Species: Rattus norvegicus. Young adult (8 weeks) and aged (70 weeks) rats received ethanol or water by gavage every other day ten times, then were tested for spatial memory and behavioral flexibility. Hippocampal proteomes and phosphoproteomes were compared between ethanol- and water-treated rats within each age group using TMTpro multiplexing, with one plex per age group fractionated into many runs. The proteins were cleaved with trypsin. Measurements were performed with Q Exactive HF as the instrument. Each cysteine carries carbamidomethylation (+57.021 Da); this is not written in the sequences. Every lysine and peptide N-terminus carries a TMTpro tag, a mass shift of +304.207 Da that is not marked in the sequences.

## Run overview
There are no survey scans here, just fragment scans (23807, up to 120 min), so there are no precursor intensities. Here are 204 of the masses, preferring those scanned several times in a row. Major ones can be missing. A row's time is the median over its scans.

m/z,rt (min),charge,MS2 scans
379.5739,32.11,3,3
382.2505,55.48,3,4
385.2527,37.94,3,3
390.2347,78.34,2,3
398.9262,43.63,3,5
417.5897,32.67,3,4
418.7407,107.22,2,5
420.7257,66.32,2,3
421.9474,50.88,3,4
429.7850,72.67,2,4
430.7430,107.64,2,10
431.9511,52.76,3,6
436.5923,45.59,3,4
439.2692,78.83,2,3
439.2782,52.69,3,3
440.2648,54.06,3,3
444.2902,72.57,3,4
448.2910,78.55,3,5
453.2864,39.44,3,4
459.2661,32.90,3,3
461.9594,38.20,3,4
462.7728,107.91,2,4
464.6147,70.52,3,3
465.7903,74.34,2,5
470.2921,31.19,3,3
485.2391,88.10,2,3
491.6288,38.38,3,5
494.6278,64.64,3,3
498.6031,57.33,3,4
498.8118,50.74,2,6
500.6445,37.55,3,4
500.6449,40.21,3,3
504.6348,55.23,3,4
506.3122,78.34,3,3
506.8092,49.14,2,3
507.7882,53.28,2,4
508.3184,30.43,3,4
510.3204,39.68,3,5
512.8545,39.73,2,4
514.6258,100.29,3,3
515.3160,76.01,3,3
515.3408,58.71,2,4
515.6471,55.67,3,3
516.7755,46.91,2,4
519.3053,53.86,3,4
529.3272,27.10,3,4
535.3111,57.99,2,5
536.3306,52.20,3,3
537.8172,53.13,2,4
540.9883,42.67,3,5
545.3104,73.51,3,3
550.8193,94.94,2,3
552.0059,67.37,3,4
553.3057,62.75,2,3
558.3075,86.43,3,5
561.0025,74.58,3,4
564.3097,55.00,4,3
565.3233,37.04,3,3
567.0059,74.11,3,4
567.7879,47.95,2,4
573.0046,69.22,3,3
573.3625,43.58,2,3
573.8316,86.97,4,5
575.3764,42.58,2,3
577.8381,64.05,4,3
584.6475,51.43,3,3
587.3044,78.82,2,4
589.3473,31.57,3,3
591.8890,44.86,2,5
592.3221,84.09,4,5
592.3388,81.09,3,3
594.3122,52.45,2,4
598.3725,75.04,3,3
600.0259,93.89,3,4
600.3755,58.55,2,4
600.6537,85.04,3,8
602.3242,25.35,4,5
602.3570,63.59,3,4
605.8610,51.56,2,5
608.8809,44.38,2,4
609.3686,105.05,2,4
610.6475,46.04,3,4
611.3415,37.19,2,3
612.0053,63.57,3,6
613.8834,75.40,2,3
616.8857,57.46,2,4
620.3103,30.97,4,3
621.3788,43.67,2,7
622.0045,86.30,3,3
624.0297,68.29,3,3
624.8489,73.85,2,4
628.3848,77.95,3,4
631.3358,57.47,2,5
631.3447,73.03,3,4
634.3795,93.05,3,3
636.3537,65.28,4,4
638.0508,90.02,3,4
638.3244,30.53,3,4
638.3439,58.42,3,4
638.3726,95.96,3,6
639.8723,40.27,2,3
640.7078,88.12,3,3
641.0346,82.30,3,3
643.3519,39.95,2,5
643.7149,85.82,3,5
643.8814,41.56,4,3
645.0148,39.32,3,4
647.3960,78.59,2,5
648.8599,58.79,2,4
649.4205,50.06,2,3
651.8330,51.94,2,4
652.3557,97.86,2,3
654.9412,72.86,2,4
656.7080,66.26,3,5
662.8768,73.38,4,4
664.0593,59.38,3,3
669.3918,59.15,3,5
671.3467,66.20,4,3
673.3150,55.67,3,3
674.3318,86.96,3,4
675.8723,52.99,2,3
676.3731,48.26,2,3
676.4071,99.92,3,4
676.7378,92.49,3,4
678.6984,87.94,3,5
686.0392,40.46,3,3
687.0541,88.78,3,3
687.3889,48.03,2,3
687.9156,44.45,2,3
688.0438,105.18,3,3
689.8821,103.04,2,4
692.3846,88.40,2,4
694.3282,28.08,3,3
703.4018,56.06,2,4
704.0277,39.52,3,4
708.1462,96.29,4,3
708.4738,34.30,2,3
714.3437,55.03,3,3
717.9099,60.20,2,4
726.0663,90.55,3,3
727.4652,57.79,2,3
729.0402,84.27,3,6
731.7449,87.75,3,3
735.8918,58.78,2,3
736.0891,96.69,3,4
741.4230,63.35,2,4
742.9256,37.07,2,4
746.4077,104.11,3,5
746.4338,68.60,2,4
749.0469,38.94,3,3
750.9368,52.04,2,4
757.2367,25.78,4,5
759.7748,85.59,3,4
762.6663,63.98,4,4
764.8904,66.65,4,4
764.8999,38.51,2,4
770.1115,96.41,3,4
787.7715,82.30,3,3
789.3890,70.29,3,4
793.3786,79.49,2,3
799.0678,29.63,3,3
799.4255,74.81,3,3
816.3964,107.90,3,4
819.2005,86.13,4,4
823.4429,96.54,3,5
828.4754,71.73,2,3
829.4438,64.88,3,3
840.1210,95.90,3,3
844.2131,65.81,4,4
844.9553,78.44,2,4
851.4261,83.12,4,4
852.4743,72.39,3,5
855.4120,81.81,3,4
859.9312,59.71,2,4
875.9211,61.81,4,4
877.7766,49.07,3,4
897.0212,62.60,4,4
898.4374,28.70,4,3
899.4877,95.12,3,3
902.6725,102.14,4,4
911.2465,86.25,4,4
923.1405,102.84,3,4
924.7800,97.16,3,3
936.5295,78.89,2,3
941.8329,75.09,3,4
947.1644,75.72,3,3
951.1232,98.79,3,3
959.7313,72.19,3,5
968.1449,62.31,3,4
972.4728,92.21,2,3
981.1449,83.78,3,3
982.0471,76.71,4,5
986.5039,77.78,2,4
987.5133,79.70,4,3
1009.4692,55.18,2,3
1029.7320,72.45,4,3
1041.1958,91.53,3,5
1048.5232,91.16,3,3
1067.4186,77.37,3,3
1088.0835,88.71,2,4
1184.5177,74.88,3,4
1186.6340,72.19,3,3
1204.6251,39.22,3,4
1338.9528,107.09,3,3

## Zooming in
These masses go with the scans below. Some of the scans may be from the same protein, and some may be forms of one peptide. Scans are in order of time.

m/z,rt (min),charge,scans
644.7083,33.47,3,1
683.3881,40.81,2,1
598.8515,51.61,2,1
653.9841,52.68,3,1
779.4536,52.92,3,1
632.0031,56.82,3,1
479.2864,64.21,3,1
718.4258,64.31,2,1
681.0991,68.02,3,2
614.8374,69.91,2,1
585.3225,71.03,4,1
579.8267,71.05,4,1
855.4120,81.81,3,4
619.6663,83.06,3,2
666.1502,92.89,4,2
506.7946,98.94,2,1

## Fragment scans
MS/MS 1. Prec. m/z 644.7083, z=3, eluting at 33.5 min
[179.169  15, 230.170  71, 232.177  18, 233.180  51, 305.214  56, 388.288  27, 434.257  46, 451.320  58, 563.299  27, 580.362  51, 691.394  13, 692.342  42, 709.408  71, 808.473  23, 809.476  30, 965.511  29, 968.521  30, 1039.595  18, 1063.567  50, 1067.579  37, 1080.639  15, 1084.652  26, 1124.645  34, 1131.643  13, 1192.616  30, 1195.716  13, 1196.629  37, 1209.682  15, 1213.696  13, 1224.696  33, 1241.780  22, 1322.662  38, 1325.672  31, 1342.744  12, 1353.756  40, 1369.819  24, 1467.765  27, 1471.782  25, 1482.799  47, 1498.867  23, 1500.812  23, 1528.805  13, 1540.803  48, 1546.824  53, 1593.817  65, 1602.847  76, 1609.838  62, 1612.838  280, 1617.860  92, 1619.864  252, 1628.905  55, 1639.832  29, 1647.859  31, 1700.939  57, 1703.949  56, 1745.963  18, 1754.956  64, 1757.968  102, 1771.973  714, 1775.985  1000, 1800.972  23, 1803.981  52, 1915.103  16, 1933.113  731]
Fragment matches:
y1 +K	451.320
y2 +E	580.362
y3 +E	709.408
y4 +V	808.473
y6 +EK	1369.819
y7 +E	1498.867
b1 +E	434.257
b2 +E	563.299
b3 +E	692.342
b4 +K	1124.645
y3-18	691.394
intact tag	305.214
Best match: EEEKVEEK - 0.90
Source protein: Neurofilament medium polypeptide (Nefm, P12839)

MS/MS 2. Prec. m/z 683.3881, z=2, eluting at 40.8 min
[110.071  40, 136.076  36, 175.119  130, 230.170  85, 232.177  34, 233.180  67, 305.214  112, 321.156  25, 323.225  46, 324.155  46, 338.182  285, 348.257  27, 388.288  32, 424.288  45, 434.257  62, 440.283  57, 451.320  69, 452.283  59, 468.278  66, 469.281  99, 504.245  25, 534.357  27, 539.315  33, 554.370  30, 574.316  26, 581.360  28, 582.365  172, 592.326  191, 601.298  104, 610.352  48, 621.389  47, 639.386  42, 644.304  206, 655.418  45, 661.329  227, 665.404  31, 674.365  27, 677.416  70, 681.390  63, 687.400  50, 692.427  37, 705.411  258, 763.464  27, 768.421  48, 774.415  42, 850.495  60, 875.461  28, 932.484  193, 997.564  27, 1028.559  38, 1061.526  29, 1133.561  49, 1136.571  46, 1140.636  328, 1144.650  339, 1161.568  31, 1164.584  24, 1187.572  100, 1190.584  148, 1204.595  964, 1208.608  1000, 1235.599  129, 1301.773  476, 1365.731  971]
Fragment matches:
y1 +K	451.320
b1 +F	452.283
b2 +S	539.315
b3 +A	610.352
b4 +A	681.390
b5 +S	768.421
y2-64	534.357
y3-64	621.389
y4-64	692.427
y5-64	763.464
y6-64	850.495
a1	424.288
intact tag	305.214
Best match: FSAASM[Oxidation]K - 0.90
Source protein: Nischarin (Nisch, Q4G017)
Probable co-eluting peptide: EGTIPPEYR (2+, m/z 683.37): y1 175.119, y2 338.182, b3 592.326, y5 661.329, b4 705.411, y6 774.415, y7 875.461, y8 932.484, b7 1028.559

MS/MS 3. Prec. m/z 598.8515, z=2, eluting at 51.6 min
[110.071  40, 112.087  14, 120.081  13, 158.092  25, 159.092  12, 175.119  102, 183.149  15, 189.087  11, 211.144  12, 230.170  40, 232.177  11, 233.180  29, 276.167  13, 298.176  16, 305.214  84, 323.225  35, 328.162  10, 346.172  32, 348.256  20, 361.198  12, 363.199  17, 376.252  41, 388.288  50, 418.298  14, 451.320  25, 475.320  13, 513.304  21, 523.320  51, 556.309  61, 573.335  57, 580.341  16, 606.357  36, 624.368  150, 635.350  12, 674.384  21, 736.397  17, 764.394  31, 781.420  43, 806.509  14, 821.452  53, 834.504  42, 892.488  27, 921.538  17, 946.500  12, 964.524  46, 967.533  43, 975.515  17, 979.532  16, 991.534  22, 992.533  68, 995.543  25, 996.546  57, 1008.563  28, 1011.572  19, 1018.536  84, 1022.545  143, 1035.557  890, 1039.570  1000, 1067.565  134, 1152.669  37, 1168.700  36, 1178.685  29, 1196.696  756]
Fragment matches:
y1 +R	175.119
y2 +T	276.167
y3 +S	363.199
y5 +PL	573.335
y6 +T	674.384
y7 +F	821.452
b1 +A	376.252
b2 +F	523.320
b3 +T	624.368
b5 +PL	834.504
b6 +S	921.538
y1-17	158.092
y3-17	346.172
y5-17	556.309
b3-18	606.357
a1	348.256
a5	806.509
parent	1196.696
imm R-17	112.087
imm F	120.081
intact tag	305.214
Best match: AFTPLSTR - 0.99
Source protein: Neuropilin-1 (Nrp1, Q9QWJ9)

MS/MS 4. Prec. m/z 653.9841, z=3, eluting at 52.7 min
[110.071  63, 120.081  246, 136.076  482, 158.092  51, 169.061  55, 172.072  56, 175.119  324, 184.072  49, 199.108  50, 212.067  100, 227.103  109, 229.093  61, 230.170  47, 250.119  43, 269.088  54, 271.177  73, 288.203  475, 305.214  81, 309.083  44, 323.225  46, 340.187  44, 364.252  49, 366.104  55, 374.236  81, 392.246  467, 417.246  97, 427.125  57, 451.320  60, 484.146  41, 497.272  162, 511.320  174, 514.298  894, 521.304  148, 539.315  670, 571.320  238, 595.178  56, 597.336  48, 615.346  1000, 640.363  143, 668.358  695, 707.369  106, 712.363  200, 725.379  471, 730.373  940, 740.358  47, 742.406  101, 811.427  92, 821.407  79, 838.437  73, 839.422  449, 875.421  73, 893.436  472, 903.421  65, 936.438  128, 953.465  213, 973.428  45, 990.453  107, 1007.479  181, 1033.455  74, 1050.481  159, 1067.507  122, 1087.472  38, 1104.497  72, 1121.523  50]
Fragment matches:
y1 +R	175.119
y2 +L	288.203
y3 +E	417.246
y4 +P	514.298
y5 +T	615.346
y6 +D	730.373
y7 +Y	893.436
y8 +N	1007.479
y9 +N	1121.523
b1 +S	392.246
b2 +F	539.315
b3 +E	668.358
b4 +G	725.379
b5 +N	839.422
b6 +N	953.465
b7 +N	1067.507
y1-17	158.092
y2-17	271.177
y4-17	497.272
y5-18	597.336
y6-18	712.363
y7-18	875.421
y8-17	990.453
y9-17	1104.497
b2-18	521.304
b4-18	707.369
b5-18	821.407
b6-17	936.438
b7-17	1050.481
a1	364.252
a2	511.320
a3	640.363
a5	811.427
internal GN	172.072
internal TP	199.108
internal PE	227.103
internal NN	229.093
internal PEL	340.187
imm F	120.081
imm Y	136.076
intact tag	305.214
Best match: SFEGNNNYDTPELR - 0.99
Source protein: Neuropilin-1 (Nrp1, Q9QWJ9)

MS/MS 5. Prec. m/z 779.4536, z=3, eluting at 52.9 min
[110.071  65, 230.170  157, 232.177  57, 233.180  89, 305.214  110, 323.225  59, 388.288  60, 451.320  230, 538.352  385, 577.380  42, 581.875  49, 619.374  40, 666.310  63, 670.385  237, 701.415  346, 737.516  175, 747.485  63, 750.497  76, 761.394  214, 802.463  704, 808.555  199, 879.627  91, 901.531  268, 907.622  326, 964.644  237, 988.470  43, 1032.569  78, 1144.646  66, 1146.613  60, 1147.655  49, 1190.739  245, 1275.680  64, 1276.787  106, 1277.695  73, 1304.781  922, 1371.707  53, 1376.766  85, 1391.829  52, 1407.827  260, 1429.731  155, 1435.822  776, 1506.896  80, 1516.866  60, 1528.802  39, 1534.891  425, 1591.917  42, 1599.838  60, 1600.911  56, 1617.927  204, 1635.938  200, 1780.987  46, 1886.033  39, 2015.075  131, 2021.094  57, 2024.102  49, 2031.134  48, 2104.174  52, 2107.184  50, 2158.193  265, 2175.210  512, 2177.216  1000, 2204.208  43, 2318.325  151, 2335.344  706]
Fragment matches:
y1 +K	451.320
y2 +S	538.352
y3 +Y	701.415
y4 +T	802.463
y5 +V	901.531
y6 +M	1032.569
y7 +N	1146.613
y10 +GPE	1429.731
y11 +V	1528.802
y12 +A	1599.838
b1 +K	737.516
b2 +A	808.555
b3 +V	907.622
b4 +G	964.644
b6 +PE	1190.739
b7 +N	1304.781
b8 +M	1435.822
b9 +V	1534.891
b10 +T	1635.938
b12 +YS	1886.033
b10-18	1617.927
b11-18	1780.987
a3	879.627
a7	1276.787
a8	1407.827
a9	1506.896
intact tag	305.214
Best match: KAVGPENMVTYSK - 0.99
Source protein: OX-2 membrane glycoprotein (Cd200, P04218)

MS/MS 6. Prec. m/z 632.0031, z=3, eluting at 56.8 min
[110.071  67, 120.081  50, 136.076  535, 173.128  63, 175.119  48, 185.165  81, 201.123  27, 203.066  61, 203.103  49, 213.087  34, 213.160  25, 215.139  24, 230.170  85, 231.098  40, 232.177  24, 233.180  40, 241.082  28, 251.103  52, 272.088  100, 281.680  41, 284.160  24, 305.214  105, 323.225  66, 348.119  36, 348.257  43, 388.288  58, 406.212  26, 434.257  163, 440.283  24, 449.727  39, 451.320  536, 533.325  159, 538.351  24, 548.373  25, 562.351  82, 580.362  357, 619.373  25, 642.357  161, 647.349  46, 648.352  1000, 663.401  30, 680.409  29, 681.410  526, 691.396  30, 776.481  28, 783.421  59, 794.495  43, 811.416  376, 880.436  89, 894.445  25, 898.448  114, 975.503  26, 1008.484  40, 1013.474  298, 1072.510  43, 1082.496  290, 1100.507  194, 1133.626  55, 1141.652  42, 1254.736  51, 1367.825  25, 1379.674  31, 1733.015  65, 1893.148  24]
Fragment matches:
y1 +K	451.320
y2 +E	580.362
y3 +T	681.410
y4 +L	794.495
b1 +E	434.257
b2 +V	533.325
b3 +D	648.352
b4 +Y	811.416
b5 +S	898.448
b6 +D	1013.474
b7 +S	1100.507
y2-18	562.351
y2-18^2+	281.680
y3-18	663.401
y4-18	776.481
b5-18	880.436
b7-18	1082.496
a4	783.421
a7	1072.510
internal SL-28	173.128
internal SL	201.123
internal SD	203.066
internal TE-28	203.103
internal TE-18	213.087
internal LT	215.139
internal TE	231.098
internal YS	251.103
imm Y	136.076
intact tag	305.214
Best match: EVDYSDSLTEK - 0.99
Source protein: SWI/SNF-related matrix-associated actin-dependent regulator of chromatin subfamily A member 4 (Smarca4, Q8K1P7)

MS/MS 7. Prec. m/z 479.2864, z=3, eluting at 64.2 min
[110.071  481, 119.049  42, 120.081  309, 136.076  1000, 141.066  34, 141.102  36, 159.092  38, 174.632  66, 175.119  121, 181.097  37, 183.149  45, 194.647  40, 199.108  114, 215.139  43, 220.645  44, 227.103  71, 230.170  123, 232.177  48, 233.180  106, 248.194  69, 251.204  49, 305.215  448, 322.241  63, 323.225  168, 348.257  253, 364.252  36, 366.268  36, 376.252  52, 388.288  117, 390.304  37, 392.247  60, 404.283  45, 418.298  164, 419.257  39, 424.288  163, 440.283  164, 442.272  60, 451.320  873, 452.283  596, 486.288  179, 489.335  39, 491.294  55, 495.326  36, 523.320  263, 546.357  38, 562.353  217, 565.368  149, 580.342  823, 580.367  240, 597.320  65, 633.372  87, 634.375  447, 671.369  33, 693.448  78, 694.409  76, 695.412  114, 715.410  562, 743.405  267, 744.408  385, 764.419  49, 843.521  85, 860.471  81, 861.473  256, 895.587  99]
Fragment matches:
y1 +K	451.320
y2 +E	580.367
y3 +I	693.448
b1 +F	452.283
b2 +A	523.320
b3 +G	580.342
b4 +Y	743.405
y2-18	562.353
a1	424.288
a2	495.326
a4	715.410
imm F	120.081
imm Y	136.076
intact tag	305.215
Best match: FAGYIEK - 0.98
Source protein: Neurofilament medium polypeptide (Nefm, P12839)

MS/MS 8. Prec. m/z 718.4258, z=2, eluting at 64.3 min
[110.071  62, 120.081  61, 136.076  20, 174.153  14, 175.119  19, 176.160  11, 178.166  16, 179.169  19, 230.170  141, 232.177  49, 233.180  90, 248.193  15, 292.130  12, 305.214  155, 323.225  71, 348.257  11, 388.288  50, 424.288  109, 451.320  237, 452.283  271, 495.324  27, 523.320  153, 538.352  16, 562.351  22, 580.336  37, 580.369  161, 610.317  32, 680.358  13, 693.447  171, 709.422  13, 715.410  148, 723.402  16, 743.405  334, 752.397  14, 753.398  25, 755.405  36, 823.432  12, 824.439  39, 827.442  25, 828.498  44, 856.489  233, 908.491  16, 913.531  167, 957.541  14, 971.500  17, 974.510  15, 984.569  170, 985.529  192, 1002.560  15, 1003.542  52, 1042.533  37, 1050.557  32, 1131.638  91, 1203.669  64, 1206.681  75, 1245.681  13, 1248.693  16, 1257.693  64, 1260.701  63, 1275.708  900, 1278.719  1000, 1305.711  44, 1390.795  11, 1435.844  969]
Same neutral mass as scan 7, in a different charge state and at about the same time. Recurring here: scan 7's b1, b2, b3, b4, y1 and y3.
Fragment matches:
y1 +K	451.320
y3 +IE	693.447
y5 +GY	913.531
y6 +A	984.569
b1 +F	452.283
b2 +A	523.320
b3 +G	580.336
b4 +Y	743.405
b5 +I	856.489
b6 +E	985.529
y2-18	562.351
a1	424.288
a2	495.324
a4	715.410
a5	828.498
a6	957.541
parent-18^2+	709.422
parent	1435.844
internal AGY	292.130
imm F	120.081
imm Y	136.076
intact tag	305.214
Best match: FAGYIEK - 0.99
Source protein: Neurofilament medium polypeptide (Nefm, P12839)

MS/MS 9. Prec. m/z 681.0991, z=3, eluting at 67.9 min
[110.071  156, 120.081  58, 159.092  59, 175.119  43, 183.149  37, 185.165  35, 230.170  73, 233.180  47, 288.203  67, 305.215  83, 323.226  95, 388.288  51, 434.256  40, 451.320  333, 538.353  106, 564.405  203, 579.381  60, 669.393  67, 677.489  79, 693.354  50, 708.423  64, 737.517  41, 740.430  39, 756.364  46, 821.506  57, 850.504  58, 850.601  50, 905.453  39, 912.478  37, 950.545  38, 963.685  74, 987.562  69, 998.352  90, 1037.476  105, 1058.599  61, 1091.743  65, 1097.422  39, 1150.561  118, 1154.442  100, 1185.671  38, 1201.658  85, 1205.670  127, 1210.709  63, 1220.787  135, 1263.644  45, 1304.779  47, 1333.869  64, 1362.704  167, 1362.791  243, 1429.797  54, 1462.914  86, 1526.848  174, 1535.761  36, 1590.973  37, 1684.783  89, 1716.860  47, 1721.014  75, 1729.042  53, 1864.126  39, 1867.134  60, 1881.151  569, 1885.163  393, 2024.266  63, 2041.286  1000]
Fragment matches:
y1 +K	451.320
y2 +Q	579.381
y3 +E	708.423
y4 +L	821.506
y5 +E	950.545
y8 +LLQ	1304.779
b1 +K	737.517
b2 +L	850.601
b3 +L	963.685
b4 +Q	1091.743
b5 +E	1220.787
b6 +L	1333.869
b7 +E	1462.914
b8 +Q	1590.973
parent	2041.286
intact tag	305.215
Best match: KLLQELEQK - 0.99
Source protein: Coiled-coil domain containing 92 (Ccdc92, A0ABK0LGU1)

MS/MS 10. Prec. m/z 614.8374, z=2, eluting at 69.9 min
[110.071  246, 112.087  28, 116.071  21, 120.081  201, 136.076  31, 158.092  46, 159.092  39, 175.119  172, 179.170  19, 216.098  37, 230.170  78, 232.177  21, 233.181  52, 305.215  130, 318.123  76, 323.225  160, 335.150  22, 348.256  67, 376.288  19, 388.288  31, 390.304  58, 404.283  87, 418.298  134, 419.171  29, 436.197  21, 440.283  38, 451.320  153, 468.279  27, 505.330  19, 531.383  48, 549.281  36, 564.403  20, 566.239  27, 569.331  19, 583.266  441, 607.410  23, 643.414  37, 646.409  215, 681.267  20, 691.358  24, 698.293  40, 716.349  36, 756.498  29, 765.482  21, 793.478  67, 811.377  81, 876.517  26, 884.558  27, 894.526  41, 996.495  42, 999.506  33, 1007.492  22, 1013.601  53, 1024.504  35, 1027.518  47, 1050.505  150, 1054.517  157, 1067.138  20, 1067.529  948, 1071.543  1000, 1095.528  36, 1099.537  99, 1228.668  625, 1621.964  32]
Fragment matches:
y1 +R	175.119
y2 +C	335.150
y3 +T	436.197
y4 +F	583.266
y5 +D	698.293
y6 +L	811.377
b1 +I	418.298
b2 +L	531.383
b3 +D	646.409
b4 +F	793.478
b5 +T	894.526
y1-17	158.092
y2-17	318.123
y3-17	419.171
y4-17	566.239
y5-17	681.267
b5-18	876.517
a1	390.304
a4	765.482
parent	1228.668
imm R-17	112.087
imm F	120.081
intact tag	305.215
Best match: ILDFTCR - 0.99
Source protein: Nischarin (Nisch, Q4G017)

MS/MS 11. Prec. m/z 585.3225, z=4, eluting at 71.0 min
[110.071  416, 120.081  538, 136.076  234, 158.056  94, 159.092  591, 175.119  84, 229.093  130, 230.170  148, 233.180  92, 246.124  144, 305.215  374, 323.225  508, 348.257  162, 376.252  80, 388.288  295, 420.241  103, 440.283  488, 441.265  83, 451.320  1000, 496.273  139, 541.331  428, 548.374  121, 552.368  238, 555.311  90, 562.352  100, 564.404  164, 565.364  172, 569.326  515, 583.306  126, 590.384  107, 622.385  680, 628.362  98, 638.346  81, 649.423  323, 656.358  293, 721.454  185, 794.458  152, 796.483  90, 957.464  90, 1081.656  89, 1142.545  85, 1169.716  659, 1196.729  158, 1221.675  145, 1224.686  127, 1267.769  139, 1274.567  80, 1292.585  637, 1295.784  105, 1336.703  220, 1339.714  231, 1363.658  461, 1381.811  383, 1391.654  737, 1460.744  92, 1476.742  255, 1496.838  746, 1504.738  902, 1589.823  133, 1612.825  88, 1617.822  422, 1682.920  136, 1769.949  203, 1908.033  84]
Fragment matches: nothing assigned
Best match: not identified

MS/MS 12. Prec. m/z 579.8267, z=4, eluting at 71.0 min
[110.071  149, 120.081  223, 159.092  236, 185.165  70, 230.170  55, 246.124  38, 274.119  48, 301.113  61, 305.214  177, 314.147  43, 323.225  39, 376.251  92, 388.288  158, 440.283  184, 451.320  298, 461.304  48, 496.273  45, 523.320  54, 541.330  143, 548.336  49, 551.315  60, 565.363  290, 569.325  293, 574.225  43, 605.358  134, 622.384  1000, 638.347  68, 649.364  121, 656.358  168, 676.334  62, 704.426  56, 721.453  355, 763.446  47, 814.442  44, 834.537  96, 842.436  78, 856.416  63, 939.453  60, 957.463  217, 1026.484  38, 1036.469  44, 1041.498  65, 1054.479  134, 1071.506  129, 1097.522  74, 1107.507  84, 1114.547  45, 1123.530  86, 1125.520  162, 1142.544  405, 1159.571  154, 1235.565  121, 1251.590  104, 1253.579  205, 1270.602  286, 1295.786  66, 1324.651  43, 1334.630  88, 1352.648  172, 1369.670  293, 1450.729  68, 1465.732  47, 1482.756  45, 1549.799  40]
Fragment matches:
y1 +K	451.320
y2 +N	565.363
y3 +G	622.384
y4 +V	721.453
y5 +L	834.537
b2 +TY	569.325
b3 +S	656.358
b4 +W	842.436
b5 +D	957.463
b6 +N	1071.506
b7 +A	1142.544
b8 +Q	1270.602
b9 +V	1369.670
b10 +L	1482.756
y2-17	548.336
y3-17	605.358
y4-17	704.426
b2-18	551.315
b3-18	638.347
b5-18	939.453
b6-17	1054.479
b7-17	1125.520
b8-17	1253.579
b9-17	1352.648
b10-17	1465.732
a2	541.330
a4	814.442
a7	1114.547
internal SW-28	246.124
internal SW	274.119
internal DNA	301.113
internal NAQ	314.147
imm W	159.092
intact tag	305.214
Best match: TYSWDNAQVLLVGNK - 0.50; or TYSWDNAQVILVGNK - 0.50
I/L variants: identical fragment masses.
Source protein: Ras-related protein Rab-3A (Rab3a, P63012) (or a close relative)

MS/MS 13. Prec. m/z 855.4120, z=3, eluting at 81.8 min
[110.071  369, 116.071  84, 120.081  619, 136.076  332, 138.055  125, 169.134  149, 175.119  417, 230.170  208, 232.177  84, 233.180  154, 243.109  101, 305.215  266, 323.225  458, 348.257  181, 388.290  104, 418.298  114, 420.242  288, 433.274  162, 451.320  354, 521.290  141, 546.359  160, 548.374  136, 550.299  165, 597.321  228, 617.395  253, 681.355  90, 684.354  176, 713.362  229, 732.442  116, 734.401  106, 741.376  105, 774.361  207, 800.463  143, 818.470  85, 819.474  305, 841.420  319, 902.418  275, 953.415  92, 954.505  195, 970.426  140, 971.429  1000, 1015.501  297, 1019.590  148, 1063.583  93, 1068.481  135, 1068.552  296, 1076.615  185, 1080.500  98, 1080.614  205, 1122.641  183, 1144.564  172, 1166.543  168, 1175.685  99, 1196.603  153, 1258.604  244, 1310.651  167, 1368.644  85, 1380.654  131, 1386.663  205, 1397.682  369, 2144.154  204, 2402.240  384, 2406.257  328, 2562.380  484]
Fragment matches:
y1 +R	175.119
y4 +FLD	550.299
y5 +Y	713.362
y6 +Q	841.420
y7 +I	954.505
y8 +N	1068.552
y9 +Q	1196.603
y10 +N	1310.651
y11 +S	1397.682
b1 +D	420.242
b2 +T	521.290
b3 +Y	684.354
b4 +G	741.376
b6 +DD	971.429
b7 +P	1068.481
y11-17	1380.654
b6-18	953.415
imm F	120.081
imm Y	136.076
intact tag	305.215
Best match: DTYGDDPVSNQNIQYFLDR - 0.99
Source protein: [Pyruvate dehydrogenase (acetyl-transferring)] kinase isozyme 2, mitochondrial (Pdk2, Q64536)

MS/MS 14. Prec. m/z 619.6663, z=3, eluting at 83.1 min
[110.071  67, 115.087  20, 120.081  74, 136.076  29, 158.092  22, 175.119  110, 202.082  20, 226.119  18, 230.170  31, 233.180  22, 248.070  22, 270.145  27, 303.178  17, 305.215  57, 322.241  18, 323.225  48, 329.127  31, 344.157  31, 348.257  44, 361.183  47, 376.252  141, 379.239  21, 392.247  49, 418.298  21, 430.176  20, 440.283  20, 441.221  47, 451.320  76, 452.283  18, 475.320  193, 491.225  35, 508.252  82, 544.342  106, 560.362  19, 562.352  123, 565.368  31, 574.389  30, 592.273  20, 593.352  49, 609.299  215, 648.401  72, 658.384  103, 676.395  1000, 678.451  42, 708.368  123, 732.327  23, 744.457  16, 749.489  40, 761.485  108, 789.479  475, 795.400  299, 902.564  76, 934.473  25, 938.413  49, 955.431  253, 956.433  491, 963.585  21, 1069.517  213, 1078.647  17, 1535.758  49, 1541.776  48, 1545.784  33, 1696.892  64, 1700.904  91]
Fragment matches:
y1 +R	175.119
y3 +GE	361.183
y4 +F	508.252
y5 +T	609.299
y6 +V	708.368
y7 +S	795.400
y8 +C	955.431
b1 +A	376.252
b2 +V	475.320
b3 +S	562.352
b4 +N	676.395
b5 +I	789.479
b6 +I	902.564
y1-17	158.092
y3-17	344.157
y4-17	491.225
y5-17	592.273
b3-18	544.342
b4-18	658.384
a1	348.257
a4	648.401
a5	761.485
internal SN	202.082
internal CS	248.070
imm F	120.081
intact tag	305.215
Best match: AVSNIICSVTFGER - 0.99
Source protein: Cytochrome P450 2J3 (Cyp2j3, P51590) (or a close relative)

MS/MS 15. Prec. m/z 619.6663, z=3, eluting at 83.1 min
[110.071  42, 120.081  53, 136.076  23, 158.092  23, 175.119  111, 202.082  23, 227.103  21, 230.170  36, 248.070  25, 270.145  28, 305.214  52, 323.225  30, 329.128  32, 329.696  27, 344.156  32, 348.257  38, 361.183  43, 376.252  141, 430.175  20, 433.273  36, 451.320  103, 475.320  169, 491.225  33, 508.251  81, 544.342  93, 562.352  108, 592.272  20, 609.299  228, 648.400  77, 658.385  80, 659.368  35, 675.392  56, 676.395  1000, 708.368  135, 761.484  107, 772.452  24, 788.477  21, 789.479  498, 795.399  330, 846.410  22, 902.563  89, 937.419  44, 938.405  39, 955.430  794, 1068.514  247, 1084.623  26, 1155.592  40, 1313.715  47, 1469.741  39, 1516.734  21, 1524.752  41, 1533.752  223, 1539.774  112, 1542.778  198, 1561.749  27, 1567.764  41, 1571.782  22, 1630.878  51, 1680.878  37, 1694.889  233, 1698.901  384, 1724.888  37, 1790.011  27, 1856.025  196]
Same precursor as scan 14 and at about the same time. Shared peaks include scan 14's b6, y1, y3, y4, y5, y6, y7 and y8.
Fragment matches:
y1 +R	175.119
y3 +GE	361.183
y4 +F	508.251
y5 +T	609.299
y6 +V	708.368
y7 +S	795.399
y8 +C	955.430
y9 +I	1068.514
b1 +A	376.252
b2 +V	475.320
b3 +S	562.352
b4 +N	676.395
b5 +I	789.479
b6 +I	902.563
y1-17	158.092
y3-17	344.156
y4-17	491.225
y5-17	592.272
y8-18	937.419
y8-17	938.405
b3-18	544.342
b4-18	658.385
b4-17	659.368
b5-17	772.452
a1	348.257
a4	648.400
a5	761.484
internal SN	202.082
internal CS	248.070
imm F	120.081
intact tag	305.214
Best match: AVSNIICSVTFGER - 0.99
Source protein: Cytochrome P450 2J3 (Cyp2j3, P51590) (or a close relative)

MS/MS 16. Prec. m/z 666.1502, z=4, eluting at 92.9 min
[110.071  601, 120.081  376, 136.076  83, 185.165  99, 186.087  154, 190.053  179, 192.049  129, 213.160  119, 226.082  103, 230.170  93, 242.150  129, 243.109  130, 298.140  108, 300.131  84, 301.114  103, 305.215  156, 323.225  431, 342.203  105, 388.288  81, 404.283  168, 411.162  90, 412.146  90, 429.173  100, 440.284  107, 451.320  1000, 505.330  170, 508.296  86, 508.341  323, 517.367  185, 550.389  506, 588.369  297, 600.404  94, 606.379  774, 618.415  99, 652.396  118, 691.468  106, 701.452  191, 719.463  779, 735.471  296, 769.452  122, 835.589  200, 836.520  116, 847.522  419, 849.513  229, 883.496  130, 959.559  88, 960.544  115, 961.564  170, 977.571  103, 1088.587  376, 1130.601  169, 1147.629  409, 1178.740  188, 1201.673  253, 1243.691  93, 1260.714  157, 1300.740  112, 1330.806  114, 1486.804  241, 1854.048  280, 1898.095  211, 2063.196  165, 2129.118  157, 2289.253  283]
Fragment matches:
y1 +K	451.320
y2 +V	550.389
y4 +GQ	735.471
y5 +N	849.513
y6 +Q	977.571
b2 +LS	505.330
b3 +T	606.379
b4 +I	719.463
b5 +Q	847.522
b6 +N	961.564
b8 +AD	1147.629
b9 +L	1260.714
y6-17	960.544
b3-18	588.369
b8-17	1130.601
b9-17	1243.691
a4	691.468
internal IV-28	185.165
internal NA	186.087
internal IV	213.160
internal IQ	242.150
internal QN	243.109
internal QNG	300.131
internal NAD	301.114
internal DLI	342.203
internal QNAD	429.173
internal VVIQ	440.284
intact tag	305.215
Best match: LSTIQNADLIVVIQNGQVK - 0.99
Source protein: P-type phospholipid transporter (Abcb1a, A0A9K3Y745)

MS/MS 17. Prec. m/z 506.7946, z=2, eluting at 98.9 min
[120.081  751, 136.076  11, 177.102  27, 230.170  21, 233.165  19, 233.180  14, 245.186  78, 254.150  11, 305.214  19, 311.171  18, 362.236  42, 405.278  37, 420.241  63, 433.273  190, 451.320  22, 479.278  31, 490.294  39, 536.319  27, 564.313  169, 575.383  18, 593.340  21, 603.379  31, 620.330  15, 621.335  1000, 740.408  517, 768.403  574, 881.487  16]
Fragment matches:
y2 +IL	245.186
b1 +G	362.236
b2 +A	433.273
b3 +M	564.313
b4 +G	621.335
b5 +F	768.403
b6 +I	881.487
a2	405.278
a3	536.319
a4	593.340
a5	740.408
imm F	120.081
intact tag	305.214
Best match: GAMGFIL - 0.50; or GAMGFLL - 0.50
I/L variants: identical fragment masses.
Source protein: Ras-related protein Rab-3A (Rab3a, P63012) (or a close relative)

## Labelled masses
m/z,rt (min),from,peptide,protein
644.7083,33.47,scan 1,EEEKVEEK,Nefm
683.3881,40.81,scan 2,FSAASM[Oxidation]K,Nisch
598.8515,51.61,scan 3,AFTPLSTR,Nrp1
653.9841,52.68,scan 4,SFEGNNNYDTPELR,Nrp1
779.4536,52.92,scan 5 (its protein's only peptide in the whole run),KAVGPENMVTYSK,Cd200 (rests on one peptide)
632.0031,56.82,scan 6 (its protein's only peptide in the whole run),EVDYSDSLTEK,Smarca4 (rests on one peptide)
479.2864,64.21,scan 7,FAGYIEK,Nefm
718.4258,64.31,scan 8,FAGYIEK,Nefm
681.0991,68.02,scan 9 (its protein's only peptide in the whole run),KLLQELEQK,Ccdc92 (rests on one peptide)
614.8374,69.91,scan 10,ILDFTCR,Nisch
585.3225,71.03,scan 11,unassigned,-
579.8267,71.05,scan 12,TYSWDNAQVLLVGNK (I or L uncertain),Rab3a (or a close relative)
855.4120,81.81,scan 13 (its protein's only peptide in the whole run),DTYGDDPVSNQNIQYFLDR,Pdk2 (rests on one peptide)
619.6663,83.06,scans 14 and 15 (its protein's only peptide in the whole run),AVSNIICSVTFGER,Cyp2j3 (or a close relative) (rests on one peptide)
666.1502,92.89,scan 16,LSTIQNADLIVVIQNGQVK,Abcb1a
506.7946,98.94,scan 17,GAMGFIL (I or L uncertain),Rab3a (or a close relative)

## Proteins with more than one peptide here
- Scans 1, 7 and 8: 2 peptides of Neurofilament medium polypeptide (Nefm, P12839). These scans cover residues 111-117 and 629-636 of its 846 residues.
- Scans 2 and 10: 2 peptides of Nischarin (Nisch, Q4G017). These scans cover residues 181-187 and 250-256 of its 1502 residues.
- Scans 3 and 4: 2 peptides of Neuropilin-1 (Nrp1, Q9QWJ9). These scans cover residues 539-560 of its 922 residues.
- Scans 12 and 17: 2 peptides of Ras-related protein Rab-3A (Rab3a, P63012). These scans cover residues 94-100 and 122-136 of its 220 residues. Each could also come from a close relative.